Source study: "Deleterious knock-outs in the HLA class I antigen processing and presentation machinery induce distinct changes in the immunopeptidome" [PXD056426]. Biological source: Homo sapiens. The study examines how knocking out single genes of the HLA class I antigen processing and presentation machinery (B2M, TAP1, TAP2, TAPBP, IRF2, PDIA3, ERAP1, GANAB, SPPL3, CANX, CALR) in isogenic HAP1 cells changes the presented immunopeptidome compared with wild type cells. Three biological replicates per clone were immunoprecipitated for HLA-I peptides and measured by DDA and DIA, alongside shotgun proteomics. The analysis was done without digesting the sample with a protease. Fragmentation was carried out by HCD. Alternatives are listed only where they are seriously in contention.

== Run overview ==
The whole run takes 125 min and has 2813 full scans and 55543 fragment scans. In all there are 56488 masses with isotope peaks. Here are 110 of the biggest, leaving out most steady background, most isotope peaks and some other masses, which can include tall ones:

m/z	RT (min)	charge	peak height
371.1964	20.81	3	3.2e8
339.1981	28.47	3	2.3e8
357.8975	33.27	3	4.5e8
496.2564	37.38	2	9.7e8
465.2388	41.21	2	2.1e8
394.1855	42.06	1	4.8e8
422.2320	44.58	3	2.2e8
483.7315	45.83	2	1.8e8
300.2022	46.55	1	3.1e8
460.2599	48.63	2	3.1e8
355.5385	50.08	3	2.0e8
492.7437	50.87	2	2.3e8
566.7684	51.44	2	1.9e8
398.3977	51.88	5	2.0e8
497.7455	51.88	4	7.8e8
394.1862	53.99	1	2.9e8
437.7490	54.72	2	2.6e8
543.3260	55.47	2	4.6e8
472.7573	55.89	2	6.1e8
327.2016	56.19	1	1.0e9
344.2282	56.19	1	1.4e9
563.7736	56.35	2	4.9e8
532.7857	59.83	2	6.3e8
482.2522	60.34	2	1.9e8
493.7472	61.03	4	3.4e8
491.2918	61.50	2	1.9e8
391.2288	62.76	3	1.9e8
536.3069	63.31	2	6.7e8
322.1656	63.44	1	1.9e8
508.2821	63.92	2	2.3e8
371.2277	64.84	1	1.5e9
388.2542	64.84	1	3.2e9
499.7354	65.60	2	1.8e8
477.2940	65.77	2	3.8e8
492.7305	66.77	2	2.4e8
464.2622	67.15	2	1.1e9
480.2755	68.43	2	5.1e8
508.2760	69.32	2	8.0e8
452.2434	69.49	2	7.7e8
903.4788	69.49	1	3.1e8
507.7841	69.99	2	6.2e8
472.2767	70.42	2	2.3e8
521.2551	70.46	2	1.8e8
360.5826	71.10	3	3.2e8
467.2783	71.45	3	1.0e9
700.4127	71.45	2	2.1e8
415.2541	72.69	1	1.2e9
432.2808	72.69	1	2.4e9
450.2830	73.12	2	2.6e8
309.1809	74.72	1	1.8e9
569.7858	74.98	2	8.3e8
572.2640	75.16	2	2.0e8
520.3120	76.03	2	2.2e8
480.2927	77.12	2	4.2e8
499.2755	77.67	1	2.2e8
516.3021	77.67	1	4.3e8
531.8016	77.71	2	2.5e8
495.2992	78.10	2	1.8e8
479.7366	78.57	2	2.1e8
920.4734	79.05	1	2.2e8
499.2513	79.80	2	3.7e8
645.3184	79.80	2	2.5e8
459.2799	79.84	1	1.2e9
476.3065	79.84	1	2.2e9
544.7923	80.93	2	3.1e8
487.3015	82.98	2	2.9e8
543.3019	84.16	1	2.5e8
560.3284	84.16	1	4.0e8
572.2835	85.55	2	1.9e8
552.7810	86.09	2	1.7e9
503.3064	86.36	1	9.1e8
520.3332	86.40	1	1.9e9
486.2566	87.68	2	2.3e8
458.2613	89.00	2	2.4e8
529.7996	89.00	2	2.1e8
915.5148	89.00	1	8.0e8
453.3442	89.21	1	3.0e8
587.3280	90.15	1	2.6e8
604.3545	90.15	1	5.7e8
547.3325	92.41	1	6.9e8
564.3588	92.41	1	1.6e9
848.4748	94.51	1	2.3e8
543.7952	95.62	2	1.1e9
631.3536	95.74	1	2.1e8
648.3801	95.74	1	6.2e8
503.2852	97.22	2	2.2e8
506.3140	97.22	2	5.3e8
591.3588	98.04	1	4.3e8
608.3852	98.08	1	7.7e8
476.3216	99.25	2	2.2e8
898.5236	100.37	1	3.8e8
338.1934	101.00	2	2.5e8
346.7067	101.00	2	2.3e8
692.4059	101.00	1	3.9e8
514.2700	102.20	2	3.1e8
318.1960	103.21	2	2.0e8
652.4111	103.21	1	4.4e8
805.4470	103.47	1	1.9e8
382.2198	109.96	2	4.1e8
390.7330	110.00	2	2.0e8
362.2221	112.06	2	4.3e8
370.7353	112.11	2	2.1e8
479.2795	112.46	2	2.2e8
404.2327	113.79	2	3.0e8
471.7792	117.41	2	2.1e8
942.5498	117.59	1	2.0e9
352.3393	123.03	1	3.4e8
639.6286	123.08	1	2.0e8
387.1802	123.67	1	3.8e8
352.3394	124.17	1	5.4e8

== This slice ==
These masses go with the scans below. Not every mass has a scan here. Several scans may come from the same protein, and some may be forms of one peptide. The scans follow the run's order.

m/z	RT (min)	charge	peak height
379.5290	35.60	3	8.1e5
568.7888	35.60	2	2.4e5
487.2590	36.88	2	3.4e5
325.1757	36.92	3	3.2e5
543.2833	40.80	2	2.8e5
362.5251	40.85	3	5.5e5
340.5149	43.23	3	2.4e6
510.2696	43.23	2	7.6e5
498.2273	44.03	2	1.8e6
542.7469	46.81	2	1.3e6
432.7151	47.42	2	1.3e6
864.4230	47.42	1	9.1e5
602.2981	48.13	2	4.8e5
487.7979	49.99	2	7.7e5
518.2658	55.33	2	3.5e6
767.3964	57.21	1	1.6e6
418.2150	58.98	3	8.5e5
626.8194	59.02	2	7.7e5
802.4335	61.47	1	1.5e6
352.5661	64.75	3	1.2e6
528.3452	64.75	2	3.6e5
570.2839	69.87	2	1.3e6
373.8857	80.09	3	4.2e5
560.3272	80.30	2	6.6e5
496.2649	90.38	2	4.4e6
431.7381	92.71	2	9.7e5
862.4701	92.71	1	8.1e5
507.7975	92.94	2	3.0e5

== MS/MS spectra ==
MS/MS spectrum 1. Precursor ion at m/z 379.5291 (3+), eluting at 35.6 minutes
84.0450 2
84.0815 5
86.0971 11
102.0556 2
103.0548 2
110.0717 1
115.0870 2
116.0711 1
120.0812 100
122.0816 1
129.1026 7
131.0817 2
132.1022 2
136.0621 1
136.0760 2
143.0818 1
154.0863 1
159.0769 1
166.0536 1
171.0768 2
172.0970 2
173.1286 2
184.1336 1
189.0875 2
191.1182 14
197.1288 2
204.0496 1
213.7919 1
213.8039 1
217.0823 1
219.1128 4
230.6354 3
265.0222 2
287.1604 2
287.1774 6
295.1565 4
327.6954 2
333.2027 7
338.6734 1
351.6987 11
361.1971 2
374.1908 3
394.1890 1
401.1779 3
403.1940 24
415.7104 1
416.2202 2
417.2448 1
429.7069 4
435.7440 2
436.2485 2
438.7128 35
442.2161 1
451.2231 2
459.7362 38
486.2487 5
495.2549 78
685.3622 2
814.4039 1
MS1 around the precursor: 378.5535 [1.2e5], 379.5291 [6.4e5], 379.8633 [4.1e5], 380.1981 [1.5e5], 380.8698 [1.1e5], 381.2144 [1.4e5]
Assignment: FASEERREI - 0.99
From: Mediator of RNA polymerase II transcription subunit 30 (MED30, Q96HR3)
Annotated peaks:
| m/z | ion |
|---|---|
| 84.0450 | imm. E-H2O |
| 86.0971 | imm. L/I |
| 102.0556 | imm. E |
| 120.0812 | imm. F |
| 131.0817 | internal AS-CO |
| 132.1022 | y1 |
| 159.0769 | internal AS |
| 189.0875 | internal SE-CO |
| 191.1182 | a2 |
| 217.0823 | internal SE |
| 219.1128 | b2 |
| 287.1774 | y4^2 |
| 351.6987 | y5^2 |
| 416.2202 | y6^2 |
| 417.2448 | y3 |
| 451.2231 | y7-NH3^2 |
| 459.7362 | y7^2 |
| 486.2487 | y8-H2O^2 |
| 495.2549 | y8^2 |
| 685.3622 | y5-NH3 |
| 814.4039 | y6-NH3 |

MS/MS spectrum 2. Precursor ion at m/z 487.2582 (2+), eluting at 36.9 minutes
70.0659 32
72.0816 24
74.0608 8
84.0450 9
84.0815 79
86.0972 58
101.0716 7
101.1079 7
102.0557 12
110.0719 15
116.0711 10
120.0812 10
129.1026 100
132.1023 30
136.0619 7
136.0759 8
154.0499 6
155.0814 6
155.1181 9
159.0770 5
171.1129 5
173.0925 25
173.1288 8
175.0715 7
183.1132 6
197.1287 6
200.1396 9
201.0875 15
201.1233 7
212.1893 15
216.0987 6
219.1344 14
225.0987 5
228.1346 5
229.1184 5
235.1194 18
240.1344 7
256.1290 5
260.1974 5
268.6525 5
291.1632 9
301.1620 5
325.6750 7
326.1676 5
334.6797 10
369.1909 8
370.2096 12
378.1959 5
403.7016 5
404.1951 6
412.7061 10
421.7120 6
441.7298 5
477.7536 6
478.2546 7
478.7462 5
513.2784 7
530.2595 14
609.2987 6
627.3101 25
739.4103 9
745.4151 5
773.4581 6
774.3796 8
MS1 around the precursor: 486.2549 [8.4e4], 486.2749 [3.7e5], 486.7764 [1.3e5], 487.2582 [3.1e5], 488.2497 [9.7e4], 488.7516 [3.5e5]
Assignment: KAFPHSSSL - 0.99
From: Zinc finger protein 440 (ZNF440, Q8IYI8)
Annotated peaks:
| m/z | ion |
|---|---|
| 70.0659 | imm. P |
| 84.0815 | imm. K-NH3 |
| 86.0972 | imm. L/I |
| 101.1079 | a1 |
| 110.0719 | imm. H |
| 120.0812 | imm. F |
| 132.1023 | y1 |
| 183.1132 | b2-NH3 |
| 200.1396 | b2 |
| 201.1233 | y2-H2O |
| 219.1344 | y2 |
| 291.1632 | b5^2 |
| 325.6750 | b6-H2O^2 |
| 326.1676 | b6-NH3^2 |
| 334.6797 | b6^2 |
| 369.1909 | b7-H2O^2 |
| 378.1959 | b7^2 |
| 412.7061 | b8-H2O^2 |
| 421.7120 | b8^2 |
| 478.2546 | precursor-H2O^2 |
| 478.7462 | precursor-NH3^2 |
| 530.2595 | y5 |
| 609.2987 | y6-H2O |
| 627.3101 | y6 |
| 774.3796 | y7 |

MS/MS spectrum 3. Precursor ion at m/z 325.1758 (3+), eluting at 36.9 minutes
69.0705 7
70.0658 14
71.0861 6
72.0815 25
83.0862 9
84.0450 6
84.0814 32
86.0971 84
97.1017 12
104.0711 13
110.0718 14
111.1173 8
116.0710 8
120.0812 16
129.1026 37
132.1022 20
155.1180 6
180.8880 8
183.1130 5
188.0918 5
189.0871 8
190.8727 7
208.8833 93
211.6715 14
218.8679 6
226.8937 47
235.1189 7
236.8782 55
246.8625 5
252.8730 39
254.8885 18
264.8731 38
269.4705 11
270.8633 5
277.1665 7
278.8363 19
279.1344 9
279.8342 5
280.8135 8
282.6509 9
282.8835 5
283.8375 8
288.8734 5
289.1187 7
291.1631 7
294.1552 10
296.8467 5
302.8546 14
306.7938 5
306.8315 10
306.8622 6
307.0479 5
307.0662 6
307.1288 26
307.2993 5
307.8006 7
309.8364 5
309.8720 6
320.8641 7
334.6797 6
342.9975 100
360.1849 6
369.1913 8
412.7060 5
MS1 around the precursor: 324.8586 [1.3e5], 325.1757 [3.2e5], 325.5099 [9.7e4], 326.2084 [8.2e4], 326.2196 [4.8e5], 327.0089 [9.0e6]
Same neutral mass as scan 2, in a different charge state and at about the same time. Recurring here: that scan's b5^2, b6^2 and y1.
Assignment: KAFPHSSSL - 0.90
From: Zinc finger protein 440 (ZNF440, Q8IYI8)
Annotated peaks:
| m/z | ion |
|---|---|
| 70.0658 | imm. P |
| 84.0814 | imm. K-NH3 |
| 86.0971 | imm. L/I |
| 110.0718 | imm. H |
| 120.0812 | imm. F |
| 132.1022 | y1 |
| 183.1130 | b2-NH3 |
| 282.6509 | b5-NH3^2 |
| 291.1631 | b5^2 |
| 334.6797 | b6^2 |
| 369.1913 | b7-H2O^2 |
| 412.7060 | b8-H2O^2 |

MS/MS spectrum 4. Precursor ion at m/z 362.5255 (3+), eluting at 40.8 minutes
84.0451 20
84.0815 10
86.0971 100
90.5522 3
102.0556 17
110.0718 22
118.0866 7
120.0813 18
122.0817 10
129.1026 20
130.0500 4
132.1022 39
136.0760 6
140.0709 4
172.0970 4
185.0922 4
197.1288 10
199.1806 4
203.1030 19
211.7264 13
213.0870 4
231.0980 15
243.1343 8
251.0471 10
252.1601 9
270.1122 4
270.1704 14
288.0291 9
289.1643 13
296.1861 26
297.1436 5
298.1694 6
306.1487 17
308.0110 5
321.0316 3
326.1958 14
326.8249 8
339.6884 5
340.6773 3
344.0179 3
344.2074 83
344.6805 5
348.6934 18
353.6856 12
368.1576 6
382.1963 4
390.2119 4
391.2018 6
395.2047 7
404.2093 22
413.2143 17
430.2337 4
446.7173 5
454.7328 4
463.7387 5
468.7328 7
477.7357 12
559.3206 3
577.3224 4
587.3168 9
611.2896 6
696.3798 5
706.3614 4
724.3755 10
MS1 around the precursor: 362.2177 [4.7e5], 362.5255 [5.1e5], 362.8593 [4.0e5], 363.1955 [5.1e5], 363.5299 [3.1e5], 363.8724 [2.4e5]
Assignment: TEHSRITEL - 0.99
From: tRNA (guanine(37)-N(1))-methyltransferase (TRMT5, Q32P41)
Annotated peaks:
| m/z | ion |
|---|---|
| 84.0451 | imm. E-H2O |
| 86.0971 | imm. L/I |
| 102.0556 | imm. E |
| 110.0718 | imm. H |
| 132.1022 | y1 |
| 203.1030 | a2 |
| 213.0870 | b2-H2O |
| 231.0980 | b2 |
| 243.1343 | y2-H2O |
| 297.1436 | b5-H2O^2 |
| 306.1487 | b5^2 |
| 353.6856 | b6-H2O^2 |
| 368.1576 | b3 |
| 404.2093 | b7-H2O^2 |
| 413.2143 | b7^2 |
| 468.7328 | b8-H2O^2 |
| 477.7357 | b8^2 |
| 611.2896 | b5 |
| 696.3798 | a6 |
| 706.3614 | b6-H2O |
| 724.3755 | b6 |

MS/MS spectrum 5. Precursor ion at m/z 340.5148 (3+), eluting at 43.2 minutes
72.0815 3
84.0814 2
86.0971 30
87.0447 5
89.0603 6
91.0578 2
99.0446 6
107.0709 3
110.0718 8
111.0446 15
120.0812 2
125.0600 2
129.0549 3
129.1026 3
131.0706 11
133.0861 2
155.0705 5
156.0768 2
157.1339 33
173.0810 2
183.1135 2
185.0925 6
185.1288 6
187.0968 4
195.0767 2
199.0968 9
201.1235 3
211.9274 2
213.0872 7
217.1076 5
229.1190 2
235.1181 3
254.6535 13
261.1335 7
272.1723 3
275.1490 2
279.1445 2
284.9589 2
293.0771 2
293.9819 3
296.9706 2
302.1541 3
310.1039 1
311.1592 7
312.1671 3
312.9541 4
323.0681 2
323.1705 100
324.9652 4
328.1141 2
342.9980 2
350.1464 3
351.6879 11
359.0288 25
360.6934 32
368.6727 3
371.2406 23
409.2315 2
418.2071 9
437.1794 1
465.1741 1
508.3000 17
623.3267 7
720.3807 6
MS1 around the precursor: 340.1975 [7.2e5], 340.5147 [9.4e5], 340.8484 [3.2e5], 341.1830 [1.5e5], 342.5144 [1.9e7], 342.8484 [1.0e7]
Assignment: ALDPDHPRV - 0.99
From: Nephrocystin-3 (NPHP3, Q7Z494)
Annotated peaks:
| m/z | ion |
|---|---|
| 72.0815 | imm. V |
| 86.0971 | imm. L/I |
| 110.0718 | imm. H |
| 157.1339 | a2 |
| 185.1288 | b2 |
| 254.6535 | y4^2 |
| 312.1671 | y5^2 |
| 328.1141 | internal DPD |
| 350.1464 | internal PDH |
| 351.6879 | y6-H2O^2 |
| 360.6934 | y6^2 |
| 371.2406 | y3 |
| 418.2071 | y7^2 |
| 465.1741 | internal DPDH |
| 508.3000 | y4 |
| 623.3267 | y5 |
| 720.3807 | y6 |

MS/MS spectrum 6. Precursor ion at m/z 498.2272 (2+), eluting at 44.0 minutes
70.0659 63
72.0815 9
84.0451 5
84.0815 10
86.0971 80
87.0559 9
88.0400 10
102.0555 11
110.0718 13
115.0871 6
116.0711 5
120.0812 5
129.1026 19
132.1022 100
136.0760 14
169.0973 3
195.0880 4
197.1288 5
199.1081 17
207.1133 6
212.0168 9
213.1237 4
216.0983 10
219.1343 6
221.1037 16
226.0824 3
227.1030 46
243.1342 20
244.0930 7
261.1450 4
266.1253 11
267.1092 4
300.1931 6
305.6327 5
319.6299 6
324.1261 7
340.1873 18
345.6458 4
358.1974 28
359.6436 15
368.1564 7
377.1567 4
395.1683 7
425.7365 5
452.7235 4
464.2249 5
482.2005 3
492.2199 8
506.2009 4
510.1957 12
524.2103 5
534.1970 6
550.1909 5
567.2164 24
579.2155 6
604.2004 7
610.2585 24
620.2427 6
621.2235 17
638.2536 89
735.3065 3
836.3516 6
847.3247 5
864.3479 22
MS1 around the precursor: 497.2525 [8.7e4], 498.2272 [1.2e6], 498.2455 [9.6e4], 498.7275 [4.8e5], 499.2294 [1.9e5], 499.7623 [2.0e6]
Assignment: NEEHGAPEL - 0.99
From: F-box only protein 42 (FBXO42, Q6P3S6)
Annotated peaks:
| m/z | ion |
|---|---|
| 70.0659 | imm. P |
| 84.0451 | imm. E-H2O |
| 86.0971 | imm. L/I |
| 87.0559 | a1 |
| 102.0555 | imm. E |
| 110.0718 | imm. H |
| 132.1022 | y1 |
| 169.0973 | internal AP |
| 195.0880 | internal HG |
| 199.1081 | internal PE-CO |
| 216.0983 | a2 |
| 226.0824 | b2-H2O |
| 227.1030 | internal PE |
| 243.1342 | y2-H2O |
| 244.0930 | b2 |
| 261.1450 | y2 |
| 266.1253 | internal HGA |
| 267.1092 | internal EH |
| 319.6299 | b6^2 |
| 340.1873 | y3-H2O |
| 358.1974 | y3 |
| 359.6436 | b7-NH3^2 |
| 368.1564 | b7^2 |
| 395.1683 | internal EHGA |
| 482.2005 | a4 |
| 510.1957 | b4 |
| 550.1909 | b5-NH3 |
| 567.2164 | b5 |
| 610.2585 | a6 |
| 620.2427 | b6-H2O |
| 621.2235 | b6-NH3 |
| 638.2536 | b6 |
| 735.3065 | b7 |
| 836.3516 | a8 |
| 847.3247 | b8-NH3 |
| 864.3479 | b8 |

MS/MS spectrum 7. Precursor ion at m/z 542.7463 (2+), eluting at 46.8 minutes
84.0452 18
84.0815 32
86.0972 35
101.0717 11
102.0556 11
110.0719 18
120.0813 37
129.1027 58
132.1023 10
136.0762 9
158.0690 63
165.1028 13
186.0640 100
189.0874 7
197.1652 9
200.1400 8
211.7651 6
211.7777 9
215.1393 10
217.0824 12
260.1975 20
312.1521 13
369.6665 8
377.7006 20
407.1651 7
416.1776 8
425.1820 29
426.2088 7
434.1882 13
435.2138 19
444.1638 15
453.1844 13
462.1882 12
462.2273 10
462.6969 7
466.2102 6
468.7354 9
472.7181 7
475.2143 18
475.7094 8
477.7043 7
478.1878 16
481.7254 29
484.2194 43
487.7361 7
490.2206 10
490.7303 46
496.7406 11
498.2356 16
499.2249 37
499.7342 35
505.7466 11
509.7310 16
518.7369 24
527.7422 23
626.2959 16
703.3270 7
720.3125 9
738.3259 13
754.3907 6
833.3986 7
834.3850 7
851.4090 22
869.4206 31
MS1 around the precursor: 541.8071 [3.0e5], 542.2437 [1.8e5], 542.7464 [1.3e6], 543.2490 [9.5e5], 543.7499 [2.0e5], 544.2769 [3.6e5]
Assignment: unassigned

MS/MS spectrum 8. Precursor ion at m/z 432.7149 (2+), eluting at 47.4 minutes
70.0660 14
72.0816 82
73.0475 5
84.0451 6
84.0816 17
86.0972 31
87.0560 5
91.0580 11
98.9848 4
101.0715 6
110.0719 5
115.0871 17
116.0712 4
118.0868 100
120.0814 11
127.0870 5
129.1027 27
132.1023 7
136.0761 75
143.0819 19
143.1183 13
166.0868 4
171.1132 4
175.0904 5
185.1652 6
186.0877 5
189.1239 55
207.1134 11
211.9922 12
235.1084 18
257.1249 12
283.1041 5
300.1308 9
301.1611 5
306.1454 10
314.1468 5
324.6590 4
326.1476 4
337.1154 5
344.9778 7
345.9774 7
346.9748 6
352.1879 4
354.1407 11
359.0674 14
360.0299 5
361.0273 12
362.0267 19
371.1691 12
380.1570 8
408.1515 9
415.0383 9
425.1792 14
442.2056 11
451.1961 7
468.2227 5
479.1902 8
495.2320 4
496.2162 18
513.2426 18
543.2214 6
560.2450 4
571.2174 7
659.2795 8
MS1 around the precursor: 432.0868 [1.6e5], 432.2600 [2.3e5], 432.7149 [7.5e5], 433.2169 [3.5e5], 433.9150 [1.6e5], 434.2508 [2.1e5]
Assignment: AANGQAYAV - 0.99
From: Pleckstrin homology domain-containing family B member 2 (PLEKHB2, Q96CS7)
Annotated peaks:
| m/z | ion |
|---|---|
| 72.0816 | imm. V |
| 84.0451 | imm. Q-NH3 |
| 87.0560 | imm. N |
| 101.0715 | imm. Q |
| 115.0871 | a2 |
| 118.0868 | y1 |
| 136.0761 | imm. Y |
| 143.0819 | b2 |
| 171.1132 | y2-H2O |
| 186.0877 | internal AN |
| 189.1239 | y2 |
| 207.1134 | internal AY-CO |
| 235.1084 | internal AY |
| 257.1249 | b3 |
| 300.1308 | internal NGQ |
| 306.1454 | internal AYA |
| 314.1468 | b4 |
| 352.1879 | y3 |
| 371.1691 | internal ANGQ |
| 425.1792 | b5-NH3 |
| 442.2056 | b5 |
| 495.2320 | b6-H2O |
| 496.2162 | b6-NH3 |
| 513.2426 | b6 |
| 659.2795 | b7-NH3 |

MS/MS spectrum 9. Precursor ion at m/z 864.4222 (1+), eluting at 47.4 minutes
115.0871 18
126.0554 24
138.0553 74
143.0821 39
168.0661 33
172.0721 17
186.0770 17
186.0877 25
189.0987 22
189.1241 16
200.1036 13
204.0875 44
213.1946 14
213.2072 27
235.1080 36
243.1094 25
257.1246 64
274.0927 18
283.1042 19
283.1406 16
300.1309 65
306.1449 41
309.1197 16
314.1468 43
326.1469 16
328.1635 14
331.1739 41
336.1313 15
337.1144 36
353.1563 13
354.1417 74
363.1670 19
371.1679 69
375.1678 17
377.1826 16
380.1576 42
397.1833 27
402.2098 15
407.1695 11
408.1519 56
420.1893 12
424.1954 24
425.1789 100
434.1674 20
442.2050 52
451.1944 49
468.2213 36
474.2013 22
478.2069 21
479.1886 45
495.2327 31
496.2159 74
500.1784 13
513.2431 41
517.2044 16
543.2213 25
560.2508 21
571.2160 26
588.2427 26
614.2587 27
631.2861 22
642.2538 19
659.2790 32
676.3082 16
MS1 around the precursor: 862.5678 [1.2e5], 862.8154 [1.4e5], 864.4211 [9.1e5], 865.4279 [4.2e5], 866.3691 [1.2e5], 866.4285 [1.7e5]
The same neutral mass as scan 8, in a different charge state and at about the same time. The peaks in common include scan 8's b2, b3, b4, b5, b6 and y2.
Assignment: AANGQAYAV - 0.99
From: Pleckstrin homology domain-containing family B member 2 (PLEKHB2, Q96CS7)
Annotated peaks:
| m/z | ion |
|---|---|
| 115.0871 | a2 |
| 143.0821 | b2 |
| 189.1241 | y2 |
| 243.1094 | internal ANG |
| 257.1246 | b3 |
| 300.1309 | internal NGQ |
| 306.1449 | internal AYA |
| 314.1468 | b4 |
| 363.1670 | internal QAY |
| 371.1679 | internal ANGQ |
| 420.1893 | internal GQAY |
| 424.1954 | b5-H2O |
| 425.1789 | b5-NH3 |
| 442.2050 | b5 |
| 495.2327 | b6-H2O |
| 496.2159 | b6-NH3 |
| 513.2431 | b6 |
| 659.2790 | b7-NH3 |
| 676.3082 | b7 |

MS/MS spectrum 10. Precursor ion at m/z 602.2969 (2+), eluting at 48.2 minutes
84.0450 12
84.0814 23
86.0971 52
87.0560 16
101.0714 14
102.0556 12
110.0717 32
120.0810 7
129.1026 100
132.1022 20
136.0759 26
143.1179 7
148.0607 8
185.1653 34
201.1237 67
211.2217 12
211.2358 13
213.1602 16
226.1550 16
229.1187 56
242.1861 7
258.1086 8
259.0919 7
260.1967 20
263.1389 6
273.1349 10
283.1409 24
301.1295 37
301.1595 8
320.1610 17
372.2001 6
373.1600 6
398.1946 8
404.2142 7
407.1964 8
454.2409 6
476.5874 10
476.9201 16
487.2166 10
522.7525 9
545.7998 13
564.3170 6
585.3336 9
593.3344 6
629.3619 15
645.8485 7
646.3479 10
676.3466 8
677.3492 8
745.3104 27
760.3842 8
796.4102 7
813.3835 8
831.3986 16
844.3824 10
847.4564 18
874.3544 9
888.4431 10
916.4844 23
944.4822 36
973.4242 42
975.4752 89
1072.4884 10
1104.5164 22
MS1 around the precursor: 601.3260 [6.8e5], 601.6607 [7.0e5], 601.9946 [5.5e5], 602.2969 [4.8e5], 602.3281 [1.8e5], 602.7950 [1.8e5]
Assignment: VESQEREDVL - 0.99
From: DNA topoisomerase 2-beta (TOP2B, Q02880)
Annotated peaks:
| m/z | ion |
|---|---|
| 84.0450 | imm. E-H2O |
| 86.0971 | imm. L/I |
| 101.0714 | imm. Q |
| 102.0556 | imm. E |
| 132.1022 | y1 |
| 201.1237 | a2 |
| 213.1602 | y2-H2O |
| 229.1187 | b2 |
| 487.2166 | b8^2 |
| 760.3842 | y6 |
| 888.4431 | y7 |
| 973.4242 | b8 |
| 975.4752 | y8 |
| 1072.4884 | b9 |
| 1104.5164 | y9 |

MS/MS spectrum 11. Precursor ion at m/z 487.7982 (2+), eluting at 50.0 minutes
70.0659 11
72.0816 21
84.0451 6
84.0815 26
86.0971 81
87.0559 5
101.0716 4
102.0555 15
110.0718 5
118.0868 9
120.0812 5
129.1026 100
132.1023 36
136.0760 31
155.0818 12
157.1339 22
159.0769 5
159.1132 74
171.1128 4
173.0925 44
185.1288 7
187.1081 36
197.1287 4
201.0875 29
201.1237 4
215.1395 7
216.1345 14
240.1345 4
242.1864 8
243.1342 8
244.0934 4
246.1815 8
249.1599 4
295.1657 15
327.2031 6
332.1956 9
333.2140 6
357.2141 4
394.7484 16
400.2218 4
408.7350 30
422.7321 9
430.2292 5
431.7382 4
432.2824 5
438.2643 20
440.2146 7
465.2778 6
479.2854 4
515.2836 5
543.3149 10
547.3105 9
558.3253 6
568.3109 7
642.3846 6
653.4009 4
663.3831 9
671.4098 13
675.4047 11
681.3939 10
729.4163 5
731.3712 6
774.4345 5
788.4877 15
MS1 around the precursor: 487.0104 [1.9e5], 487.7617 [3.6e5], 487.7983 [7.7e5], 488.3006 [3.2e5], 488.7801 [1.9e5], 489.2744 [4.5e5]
Assignment: SVLKDVSKV - 0.99
From: Lysine-specific demethylase 3B (KDM3B, Q7LBC6)
Annotated peaks:
| m/z | ion |
|---|---|
| 72.0816 | imm. V |
| 84.0815 | imm. K-NH3 |
| 86.0971 | imm. L/I |
| 118.0868 | y1 |
| 159.1132 | a2 |
| 187.1081 | b2 |
| 246.1815 | y2 |
| 333.2140 | y3 |
| 357.2141 | internal LKD |
| 394.7484 | y7^2 |
| 430.2292 | internal KDVS |
| 432.2824 | y4 |
| 479.2854 | precursor-NH3^2 |
| 543.3149 | b5 |
| 547.3105 | y5 |
| 642.3846 | b6 |
| 675.4047 | y6 |
| 729.4163 | b7 |
| 788.4877 | y7 |

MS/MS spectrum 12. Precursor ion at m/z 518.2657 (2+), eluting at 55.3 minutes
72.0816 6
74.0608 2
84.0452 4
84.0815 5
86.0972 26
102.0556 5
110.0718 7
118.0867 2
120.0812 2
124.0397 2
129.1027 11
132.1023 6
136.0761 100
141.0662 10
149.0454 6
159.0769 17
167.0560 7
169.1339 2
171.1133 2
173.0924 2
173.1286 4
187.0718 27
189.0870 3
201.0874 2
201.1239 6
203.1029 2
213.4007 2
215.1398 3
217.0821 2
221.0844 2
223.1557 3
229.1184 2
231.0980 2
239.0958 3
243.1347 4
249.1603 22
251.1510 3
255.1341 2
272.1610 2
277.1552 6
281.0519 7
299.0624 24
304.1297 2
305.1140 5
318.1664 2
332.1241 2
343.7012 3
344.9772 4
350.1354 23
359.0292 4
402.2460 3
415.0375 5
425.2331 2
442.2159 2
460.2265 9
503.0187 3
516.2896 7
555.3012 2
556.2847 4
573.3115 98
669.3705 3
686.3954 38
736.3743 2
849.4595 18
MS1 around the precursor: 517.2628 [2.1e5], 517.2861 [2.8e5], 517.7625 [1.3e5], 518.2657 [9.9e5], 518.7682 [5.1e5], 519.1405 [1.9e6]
Assignment: GEYLGNNRL - 0.99
From: Msx2-interacting protein (SPEN, Q96T58)
Annotated peaks:
| m/z | ion |
|---|---|
| 84.0452 | imm. E-H2O |
| 86.0972 | imm. L/I |
| 102.0556 | imm. E |
| 132.1023 | y1 |
| 136.0761 | imm. Y |
| 159.0769 | a2 |
| 171.1133 | internal LG |
| 187.0718 | b2 |
| 249.1603 | internal YL-CO |
| 277.1552 | internal YL |
| 332.1241 | b3-H2O |
| 343.7012 | y6^2 |
| 350.1354 | b3 |
| 402.2460 | y3 |
| 425.2331 | y7^2 |
| 442.2159 | internal GNNR |
| 516.2896 | y4 |
| 556.2847 | y5-NH3 |
| 573.3115 | y5 |
| 669.3705 | y6-NH3 |
| 686.3954 | y6 |
| 849.4595 | y7 |

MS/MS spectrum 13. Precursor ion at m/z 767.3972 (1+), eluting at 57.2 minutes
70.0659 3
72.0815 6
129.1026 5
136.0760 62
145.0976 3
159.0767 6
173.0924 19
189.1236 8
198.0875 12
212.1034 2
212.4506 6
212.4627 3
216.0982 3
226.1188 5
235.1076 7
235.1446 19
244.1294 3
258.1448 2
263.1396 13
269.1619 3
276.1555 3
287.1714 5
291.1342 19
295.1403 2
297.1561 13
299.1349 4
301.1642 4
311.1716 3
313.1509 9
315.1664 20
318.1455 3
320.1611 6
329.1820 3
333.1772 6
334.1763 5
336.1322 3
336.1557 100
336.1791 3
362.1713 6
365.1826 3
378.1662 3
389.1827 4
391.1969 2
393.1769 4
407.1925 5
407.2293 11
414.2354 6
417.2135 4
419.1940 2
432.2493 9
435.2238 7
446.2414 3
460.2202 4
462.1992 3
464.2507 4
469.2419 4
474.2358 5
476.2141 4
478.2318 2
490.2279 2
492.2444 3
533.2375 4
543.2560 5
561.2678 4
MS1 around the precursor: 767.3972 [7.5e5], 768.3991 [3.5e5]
Assignment: TAYVGSAV - 0.99
From: Pleckstrin homology domain-containing family B member 2 (PLEKHB2, Q96CS7)
Annotated peaks:
| m/z | ion |
|---|---|
| 72.0815 | imm. V |
| 136.0760 | imm. Y |
| 145.0976 | a2 |
| 159.0767 | internal SA |
| 173.0924 | b2 |
| 189.1236 | y2 |
| 198.0875 | internal GSA-H2O |
| 216.0982 | internal GSA |
| 226.1188 | internal VGS-H2O |
| 235.1076 | internal AY |
| 235.1446 | internal YV-CO |
| 244.1294 | internal VGS |
| 258.1448 | y3-H2O |
| 263.1396 | internal YV |
| 276.1555 | y3 |
| 315.1664 | y4-H2O |
| 320.1611 | internal YVG |
| 333.1772 | y4 |
| 334.1763 | internal AYV |
| 336.1557 | b3 |
| 391.1969 | internal AYVG |
| 407.1925 | internal YVGS |
| 407.2293 | a4 |
| 414.2354 | y5-H2O |
| 417.2135 | b4-H2O |
| 432.2493 | y5 |
| 435.2238 | b4 |
| 464.2507 | a5 |
| 474.2358 | b5-H2O |
| 492.2444 | b5 |
| 561.2678 | b6-H2O |

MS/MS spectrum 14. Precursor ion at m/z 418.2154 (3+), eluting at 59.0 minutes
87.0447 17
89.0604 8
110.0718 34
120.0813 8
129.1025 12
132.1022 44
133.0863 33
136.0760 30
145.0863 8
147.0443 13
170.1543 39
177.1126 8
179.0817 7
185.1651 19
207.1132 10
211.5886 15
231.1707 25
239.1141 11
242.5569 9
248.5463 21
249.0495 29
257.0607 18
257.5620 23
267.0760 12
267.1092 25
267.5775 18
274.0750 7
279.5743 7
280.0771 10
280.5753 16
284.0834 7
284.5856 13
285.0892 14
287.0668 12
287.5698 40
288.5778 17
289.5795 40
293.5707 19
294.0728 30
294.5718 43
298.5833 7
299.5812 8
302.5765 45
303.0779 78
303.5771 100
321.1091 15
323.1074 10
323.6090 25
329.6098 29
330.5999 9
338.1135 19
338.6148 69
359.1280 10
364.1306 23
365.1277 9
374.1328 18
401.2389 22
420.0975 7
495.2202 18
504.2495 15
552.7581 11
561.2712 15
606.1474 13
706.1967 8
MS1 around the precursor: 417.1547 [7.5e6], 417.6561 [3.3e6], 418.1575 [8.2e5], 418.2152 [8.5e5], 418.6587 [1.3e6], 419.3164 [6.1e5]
Assignment: HELDLRENNL - 0.90
From: Volume-regulated anion channel subunit LRRC8B (LRRC8B, Q6P9F7)
Annotated peaks:
| m/z | ion |
|---|---|
| 110.0718 | imm. H |
| 132.1022 | y1 |
| 239.1141 | a2 |
| 267.1092 | b2 |
| 495.2202 | b4 |
| 504.2495 | b8^2 |
| 552.7581 | b9-NH3^2 |
| 561.2712 | b9^2 |

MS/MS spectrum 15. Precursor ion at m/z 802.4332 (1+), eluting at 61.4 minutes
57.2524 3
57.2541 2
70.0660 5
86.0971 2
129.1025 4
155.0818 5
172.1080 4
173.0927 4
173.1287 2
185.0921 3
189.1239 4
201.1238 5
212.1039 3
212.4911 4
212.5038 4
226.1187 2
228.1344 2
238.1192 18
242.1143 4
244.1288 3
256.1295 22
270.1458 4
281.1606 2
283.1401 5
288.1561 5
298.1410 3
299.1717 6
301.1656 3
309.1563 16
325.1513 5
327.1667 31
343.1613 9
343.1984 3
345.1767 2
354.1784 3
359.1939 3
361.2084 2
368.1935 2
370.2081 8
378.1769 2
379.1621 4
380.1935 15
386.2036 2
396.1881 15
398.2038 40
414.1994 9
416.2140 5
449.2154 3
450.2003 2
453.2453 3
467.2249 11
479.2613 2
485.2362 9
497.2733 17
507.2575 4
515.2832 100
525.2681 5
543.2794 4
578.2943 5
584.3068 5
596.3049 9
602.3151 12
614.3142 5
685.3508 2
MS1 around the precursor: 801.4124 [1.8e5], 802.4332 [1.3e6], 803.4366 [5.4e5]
Assignment: SLSPGTAAV - 0.99
From: F-box only protein 42 (FBXO42, Q6P3S6)
Annotated peaks:
| m/z | ion |
|---|---|
| 70.0660 | imm. P |
| 86.0971 | imm. L/I |
| 173.1287 | a2 |
| 189.1239 | y2 |
| 201.1238 | b2 |
| 226.1187 | internal TAA-H2O |
| 238.1192 | internal PGT-H2O |
| 242.1143 | internal SPG |
| 244.1288 | internal TAA |
| 256.1295 | internal PGT |
| 288.1561 | b3 |
| 327.1667 | internal PGTA |
| 343.1613 | internal SPGT |
| 343.1984 | y4-H2O |
| 361.2084 | y4 |
| 398.2038 | internal PGTAA |
| 497.2733 | y6-H2O |
| 515.2832 | y6 |
| 525.2681 | b6-H2O |
| 543.2794 | b6 |
| 584.3068 | y7-H2O |
| 596.3049 | b7-H2O |
| 602.3151 | y7 |
| 614.3142 | b7 |
| 685.3508 | b8 |

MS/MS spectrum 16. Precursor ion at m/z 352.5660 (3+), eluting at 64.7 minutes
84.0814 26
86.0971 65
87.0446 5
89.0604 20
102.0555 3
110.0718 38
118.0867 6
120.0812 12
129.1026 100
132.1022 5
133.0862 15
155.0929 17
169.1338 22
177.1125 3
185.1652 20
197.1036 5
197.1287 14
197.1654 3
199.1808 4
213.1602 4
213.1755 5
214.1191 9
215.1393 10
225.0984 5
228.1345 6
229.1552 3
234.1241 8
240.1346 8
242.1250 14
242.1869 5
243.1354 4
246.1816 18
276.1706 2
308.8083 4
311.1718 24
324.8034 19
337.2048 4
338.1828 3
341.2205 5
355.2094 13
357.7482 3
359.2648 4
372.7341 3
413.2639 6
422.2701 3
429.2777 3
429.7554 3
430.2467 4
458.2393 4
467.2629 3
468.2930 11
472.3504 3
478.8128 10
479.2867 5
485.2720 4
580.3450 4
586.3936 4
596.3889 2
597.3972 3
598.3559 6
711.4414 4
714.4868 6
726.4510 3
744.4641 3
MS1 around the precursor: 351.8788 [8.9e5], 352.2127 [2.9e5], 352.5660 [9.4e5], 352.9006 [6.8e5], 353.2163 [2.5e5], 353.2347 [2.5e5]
Assignment: VLEKNLIKV - 0.99
From: S100P-binding protein (S100PBP, Q96BU1)
Annotated peaks:
| m/z | ion |
|---|---|
| 84.0814 | imm. K-NH3 |
| 86.0971 | imm. L/I |
| 102.0555 | imm. E |
| 118.0867 | y1 |
| 185.1652 | a2 |
| 213.1602 | b2 |
| 229.1552 | y2-NH3 |
| 246.1816 | y2 |
| 341.2205 | internal NLI |
| 357.7482 | y6^2 |
| 359.2648 | y3 |
| 413.2639 | y7-H2O^2 |
| 422.2701 | y7^2 |
| 472.3504 | y4 |
| 478.8128 | y8^2 |
| 485.2720 | internal LEKN |
| 586.3936 | y5 |
| 714.4868 | y6 |

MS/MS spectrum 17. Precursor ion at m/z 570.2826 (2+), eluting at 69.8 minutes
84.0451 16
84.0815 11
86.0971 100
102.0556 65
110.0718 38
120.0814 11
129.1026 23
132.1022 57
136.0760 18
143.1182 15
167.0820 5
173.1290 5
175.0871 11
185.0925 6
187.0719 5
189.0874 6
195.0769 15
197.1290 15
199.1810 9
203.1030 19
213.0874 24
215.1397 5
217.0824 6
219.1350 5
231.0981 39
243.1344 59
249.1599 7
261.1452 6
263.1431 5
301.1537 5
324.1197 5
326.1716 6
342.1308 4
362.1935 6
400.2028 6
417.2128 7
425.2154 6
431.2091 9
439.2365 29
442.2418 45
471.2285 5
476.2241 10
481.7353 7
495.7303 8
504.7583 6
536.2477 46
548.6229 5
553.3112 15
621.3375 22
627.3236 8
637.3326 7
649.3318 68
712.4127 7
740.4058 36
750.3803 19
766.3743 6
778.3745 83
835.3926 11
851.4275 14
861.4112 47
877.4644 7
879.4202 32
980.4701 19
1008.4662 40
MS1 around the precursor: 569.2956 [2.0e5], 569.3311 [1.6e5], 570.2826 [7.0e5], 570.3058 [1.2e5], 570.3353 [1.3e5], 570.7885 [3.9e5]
Assignment: RESYIETEL - 0.99
From: Clathrin heavy chain 2 (CLTCL1, P53675)
Annotated peaks:
| m/z | ion |
|---|---|
| 84.0451 | imm. E-H2O |
| 86.0971 | imm. L/I |
| 102.0556 | imm. E |
| 132.1022 | y1 |
| 136.0760 | imm. Y |
| 189.0874 | internal ES-CO |
| 203.1030 | internal ET-CO |
| 213.0874 | internal ET-H2O |
| 217.0824 | internal ES |
| 231.0981 | internal ET |
| 243.1344 | y2-H2O |
| 261.1452 | y2 |
| 362.1935 | y3 |
| 431.2091 | b7-H2O^2 |
| 495.7303 | b8-H2O^2 |
| 536.2477 | b4 |
| 621.3375 | a5 |
| 649.3318 | b5 |
| 750.3803 | a6 |
| 778.3745 | b6 |
| 851.4275 | a7 |
| 861.4112 | b7-H2O |
| 879.4202 | b7 |
| 980.4701 | a8 |
| 1008.4662 | b8 |

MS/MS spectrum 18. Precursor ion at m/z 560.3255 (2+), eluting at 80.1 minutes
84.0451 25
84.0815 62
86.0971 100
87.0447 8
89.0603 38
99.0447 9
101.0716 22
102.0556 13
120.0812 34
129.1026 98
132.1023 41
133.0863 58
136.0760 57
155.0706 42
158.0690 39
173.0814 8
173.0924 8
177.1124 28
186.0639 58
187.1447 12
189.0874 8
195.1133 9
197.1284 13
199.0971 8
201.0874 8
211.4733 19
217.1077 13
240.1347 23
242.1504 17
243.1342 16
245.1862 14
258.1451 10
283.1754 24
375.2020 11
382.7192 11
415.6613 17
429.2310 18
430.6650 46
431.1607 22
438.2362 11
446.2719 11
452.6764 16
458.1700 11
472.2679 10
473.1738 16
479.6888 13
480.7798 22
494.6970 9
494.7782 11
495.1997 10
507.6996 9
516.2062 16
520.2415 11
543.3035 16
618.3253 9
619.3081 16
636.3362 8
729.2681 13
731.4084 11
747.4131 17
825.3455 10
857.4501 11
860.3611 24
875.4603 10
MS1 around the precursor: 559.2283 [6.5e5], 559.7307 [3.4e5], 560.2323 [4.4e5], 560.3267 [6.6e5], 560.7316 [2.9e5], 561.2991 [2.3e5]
Assignment: KEFDVKQIL - 0.99
From: Kelch-like protein 5 (KLHL5, Q96PQ7) (or a close relative)
Annotated peaks:
| m/z | ion |
|---|---|
| 84.0451 | imm. E-H2O |
| 84.0815 | imm. K-NH3 |
| 86.0971 | imm. L/I |
| 101.0716 | imm. Q |
| 102.0556 | imm. E |
| 120.0812 | imm. F |
| 132.1023 | y1 |
| 240.1347 | b2-H2O |
| 245.1862 | y2 |
| 258.1451 | b2 |
| 429.2310 | b7-H2O^2 |
| 438.2362 | b7^2 |
| 494.7782 | b8^2 |
| 520.2415 | b4 |
| 619.3081 | b5 |
| 857.4501 | b7-H2O |
| 875.4603 | b7 |

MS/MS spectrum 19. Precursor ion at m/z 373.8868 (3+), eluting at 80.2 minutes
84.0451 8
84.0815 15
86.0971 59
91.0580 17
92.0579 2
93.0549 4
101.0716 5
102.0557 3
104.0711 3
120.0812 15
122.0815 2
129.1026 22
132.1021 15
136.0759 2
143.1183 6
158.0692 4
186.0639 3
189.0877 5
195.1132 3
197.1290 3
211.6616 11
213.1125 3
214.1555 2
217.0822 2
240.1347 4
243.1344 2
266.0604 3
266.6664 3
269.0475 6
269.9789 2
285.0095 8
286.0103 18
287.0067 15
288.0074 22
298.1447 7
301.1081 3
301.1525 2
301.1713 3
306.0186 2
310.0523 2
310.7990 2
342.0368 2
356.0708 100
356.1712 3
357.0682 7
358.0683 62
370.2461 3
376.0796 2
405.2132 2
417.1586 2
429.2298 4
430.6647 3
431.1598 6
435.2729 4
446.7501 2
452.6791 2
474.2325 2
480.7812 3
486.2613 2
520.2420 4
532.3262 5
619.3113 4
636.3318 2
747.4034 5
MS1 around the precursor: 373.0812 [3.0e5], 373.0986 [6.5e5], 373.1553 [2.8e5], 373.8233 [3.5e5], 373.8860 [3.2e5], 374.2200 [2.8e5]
Same neutral mass as scan 18, at another charge and at about the same time. Recurring here: that scan's b4, b5 and y1.
Assignment: KEFDVKQIL - 0.99
From: Kelch-like protein 5 (KLHL5, Q96PQ7) (or a close relative)
Annotated peaks:
| m/z | ion |
|---|---|
| 84.0451 | imm. E-H2O |
| 84.0815 | imm. K-NH3 |
| 86.0971 | imm. L/I |
| 101.0716 | imm. Q |
| 102.0557 | imm. E |
| 120.0812 | imm. F |
| 132.1021 | y1 |
| 240.1347 | b2-H2O |
| 301.1525 | b5-H2O^2 |
| 370.2461 | internal KQI |
| 405.2132 | b3 |
| 429.2298 | b7-H2O^2 |
| 486.2613 | b8-NH3^2 |
| 520.2420 | b4 |
| 619.3113 | b5 |
| 747.4034 | b6 |

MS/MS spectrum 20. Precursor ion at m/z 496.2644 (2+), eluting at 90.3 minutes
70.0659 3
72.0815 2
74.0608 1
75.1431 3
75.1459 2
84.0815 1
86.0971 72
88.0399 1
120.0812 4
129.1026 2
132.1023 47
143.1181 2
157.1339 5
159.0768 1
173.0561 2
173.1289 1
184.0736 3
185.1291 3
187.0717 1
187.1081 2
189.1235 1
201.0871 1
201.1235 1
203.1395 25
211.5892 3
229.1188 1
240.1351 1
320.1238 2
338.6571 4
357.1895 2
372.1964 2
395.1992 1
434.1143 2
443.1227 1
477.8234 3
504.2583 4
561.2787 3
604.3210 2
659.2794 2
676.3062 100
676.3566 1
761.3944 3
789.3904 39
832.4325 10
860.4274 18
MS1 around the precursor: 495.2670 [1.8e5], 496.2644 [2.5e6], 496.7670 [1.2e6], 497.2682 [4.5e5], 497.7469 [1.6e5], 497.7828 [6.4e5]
Assignment: REAFGDLAL - 0.99
From: Nucleolar protein 6 (NOL6, Q9H6R4)
Annotated peaks:
| m/z | ion |
|---|---|
| 86.0971 | imm. L/I |
| 88.0399 | imm. D |
| 120.0812 | imm. F |
| 132.1023 | y1 |
| 173.0561 | internal GD |
| 185.1291 | y2-H2O |
| 201.0871 | internal EA |
| 201.1235 | internal DL-CO |
| 203.1395 | y2 |
| 229.1188 | internal DL |
| 320.1238 | internal FGD |
| 338.6571 | b6^2 |
| 357.1895 | b3 |
| 395.1992 | b7^2 |
| 504.2583 | b4 |
| 561.2787 | b5 |
| 659.2794 | b6-NH3 |
| 676.3062 | b6 |
| 761.3944 | a7 |
| 789.3904 | b7 |
| 832.4325 | a8 |
| 860.4274 | b8 |

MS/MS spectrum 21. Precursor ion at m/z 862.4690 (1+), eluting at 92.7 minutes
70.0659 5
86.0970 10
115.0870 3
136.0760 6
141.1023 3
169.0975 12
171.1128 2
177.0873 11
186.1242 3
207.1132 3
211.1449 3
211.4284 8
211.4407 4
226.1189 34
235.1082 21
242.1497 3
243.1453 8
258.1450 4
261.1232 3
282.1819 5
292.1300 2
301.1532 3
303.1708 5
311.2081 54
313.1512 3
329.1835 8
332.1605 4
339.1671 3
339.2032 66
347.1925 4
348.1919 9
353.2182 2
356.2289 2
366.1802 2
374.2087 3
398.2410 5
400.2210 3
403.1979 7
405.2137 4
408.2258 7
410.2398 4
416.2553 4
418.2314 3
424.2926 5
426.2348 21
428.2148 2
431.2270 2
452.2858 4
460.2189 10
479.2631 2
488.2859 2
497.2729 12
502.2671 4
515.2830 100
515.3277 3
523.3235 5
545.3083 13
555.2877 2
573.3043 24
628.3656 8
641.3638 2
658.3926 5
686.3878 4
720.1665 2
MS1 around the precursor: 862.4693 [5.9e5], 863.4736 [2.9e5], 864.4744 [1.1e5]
Assignment: YALPAGLSA - 0.99
From: Tribbles homolog 3 (TRIB3, Q96RU7)
Annotated peaks:
| m/z | ion |
|---|---|
| 70.0659 | imm. P |
| 86.0970 | imm. L/I |
| 136.0760 | imm. Y |
| 177.0873 | y2 |
| 207.1132 | a2 |
| 226.1189 | internal PAG |
| 235.1082 | b2 |
| 242.1497 | internal AGL |
| 258.1450 | internal GLS |
| 282.1819 | internal ALP |
| 329.1835 | y4-H2O |
| 339.2032 | internal LPAG |
| 347.1925 | y4 |
| 348.1919 | b3 |
| 353.2182 | internal ALPA |
| 400.2210 | y5-H2O |
| 418.2314 | y5 |
| 426.2348 | internal PAGLS |
| 497.2729 | y6-H2O |
| 515.2830 | y6 |
| 545.3083 | a6 |
| 555.2877 | b6-H2O |
| 573.3043 | b6 |
| 628.3656 | y7 |
| 658.3926 | a7 |
| 686.3878 | b7 |

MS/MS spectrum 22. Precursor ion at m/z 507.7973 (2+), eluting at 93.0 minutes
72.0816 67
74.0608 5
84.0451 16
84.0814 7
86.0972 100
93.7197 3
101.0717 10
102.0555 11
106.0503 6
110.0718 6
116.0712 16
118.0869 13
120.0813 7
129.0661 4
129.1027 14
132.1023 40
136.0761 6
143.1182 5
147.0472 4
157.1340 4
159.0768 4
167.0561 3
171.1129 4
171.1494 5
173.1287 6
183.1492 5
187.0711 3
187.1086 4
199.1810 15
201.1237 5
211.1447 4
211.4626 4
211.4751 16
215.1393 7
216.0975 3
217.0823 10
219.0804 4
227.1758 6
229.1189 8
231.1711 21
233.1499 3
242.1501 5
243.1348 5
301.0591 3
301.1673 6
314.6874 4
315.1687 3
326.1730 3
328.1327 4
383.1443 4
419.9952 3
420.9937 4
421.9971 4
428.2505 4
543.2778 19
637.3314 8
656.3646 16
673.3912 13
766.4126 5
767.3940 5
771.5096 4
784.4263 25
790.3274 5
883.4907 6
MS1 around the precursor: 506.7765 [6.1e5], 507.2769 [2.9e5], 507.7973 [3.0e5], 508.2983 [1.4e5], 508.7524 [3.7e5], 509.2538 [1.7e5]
Assignment: KEGLDLQVL - 0.99
From: Calsyntenin-1 (CLSTN1, O94985)
Annotated peaks:
| m/z | ion |
|---|---|
| 72.0816 | imm. V |
| 84.0451 | imm. E-H2O |
| 84.0814 | imm. K-NH3 |
| 86.0972 | imm. L/I |
| 101.0717 | imm. Q |
| 102.0555 | imm. E |
| 132.1023 | y1 |
| 143.1182 | internal GL-CO |
| 159.0768 | internal EG-CO |
| 171.1129 | internal GL |
| 187.0711 | internal EG |
| 201.1237 | internal LD-CO |
| 229.1189 | internal LD |
| 231.1711 | y2 |
| 242.1501 | internal LQ |
| 315.1687 | b3 |
| 428.2505 | b4 |
| 543.2778 | b5 |
| 656.3646 | b6 |
| 766.4126 | b7-H2O |
| 767.3940 | b7-NH3 |
| 784.4263 | b7 |
| 883.4907 | b8 |

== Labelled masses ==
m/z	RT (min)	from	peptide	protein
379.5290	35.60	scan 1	FASEERREI	MED30
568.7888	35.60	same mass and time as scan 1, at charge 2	FASEERREI	MED30
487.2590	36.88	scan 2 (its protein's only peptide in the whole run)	KAFPHSSSL	ZNF440 (rests on one peptide)
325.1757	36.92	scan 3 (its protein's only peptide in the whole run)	KAFPHSSSL	ZNF440 (rests on one peptide)
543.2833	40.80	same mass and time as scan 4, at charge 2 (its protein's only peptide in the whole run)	TEHSRITEL	TRMT5 (rests on one peptide)
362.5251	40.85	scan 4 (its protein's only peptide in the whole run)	TEHSRITEL	TRMT5 (rests on one peptide)
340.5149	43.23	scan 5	ALDPDHPRV	NPHP3
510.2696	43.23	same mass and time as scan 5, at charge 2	ALDPDHPRV	NPHP3
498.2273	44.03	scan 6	NEEHGAPEL	FBXO42
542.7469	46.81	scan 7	unlabelled	-
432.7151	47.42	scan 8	AANGQAYAV	PLEKHB2
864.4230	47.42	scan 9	AANGQAYAV	PLEKHB2
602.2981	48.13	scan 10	VESQEREDVL	TOP2B
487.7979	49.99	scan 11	SVLKDVSKV	KDM3B
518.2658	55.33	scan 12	GEYLGNNRL	SPEN
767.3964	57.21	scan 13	TAYVGSAV	PLEKHB2
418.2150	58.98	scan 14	HELDLRENNL	LRRC8B
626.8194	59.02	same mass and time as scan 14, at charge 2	HELDLRENNL	LRRC8B
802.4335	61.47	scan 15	SLSPGTAAV	FBXO42
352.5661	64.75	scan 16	VLEKNLIKV	S100PBP
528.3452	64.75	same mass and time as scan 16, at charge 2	VLEKNLIKV	S100PBP
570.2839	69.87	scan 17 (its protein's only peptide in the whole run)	RESYIETEL	CLTCL1 (rests on one peptide)
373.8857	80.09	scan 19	KEFDVKQIL	KLHL5 (or a close relative)
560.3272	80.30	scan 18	KEFDVKQIL	KLHL5 (or a close relative)
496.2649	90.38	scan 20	REAFGDLAL	NOL6
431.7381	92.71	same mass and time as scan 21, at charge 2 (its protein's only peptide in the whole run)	YALPAGLSA	TRIB3 (rests on one peptide)
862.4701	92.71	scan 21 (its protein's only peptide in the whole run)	YALPAGLSA	TRIB3 (rests on one peptide)
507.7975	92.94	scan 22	KEGLDLQVL	CLSTN1

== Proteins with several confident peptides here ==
- Scans 6 and 15: 2 peptides of F-box only protein 42 (FBXO42, Q6P3S6). These scans cover residues 331-339 and 443-451 of its 717 residues.
- Scans 8, 9 and 13: 2 peptides of Pleckstrin homology domain-containing family B member 2 (PLEKHB2, Q96CS7). These scans cover residues 111-118 and 162-170 of its 222 residues.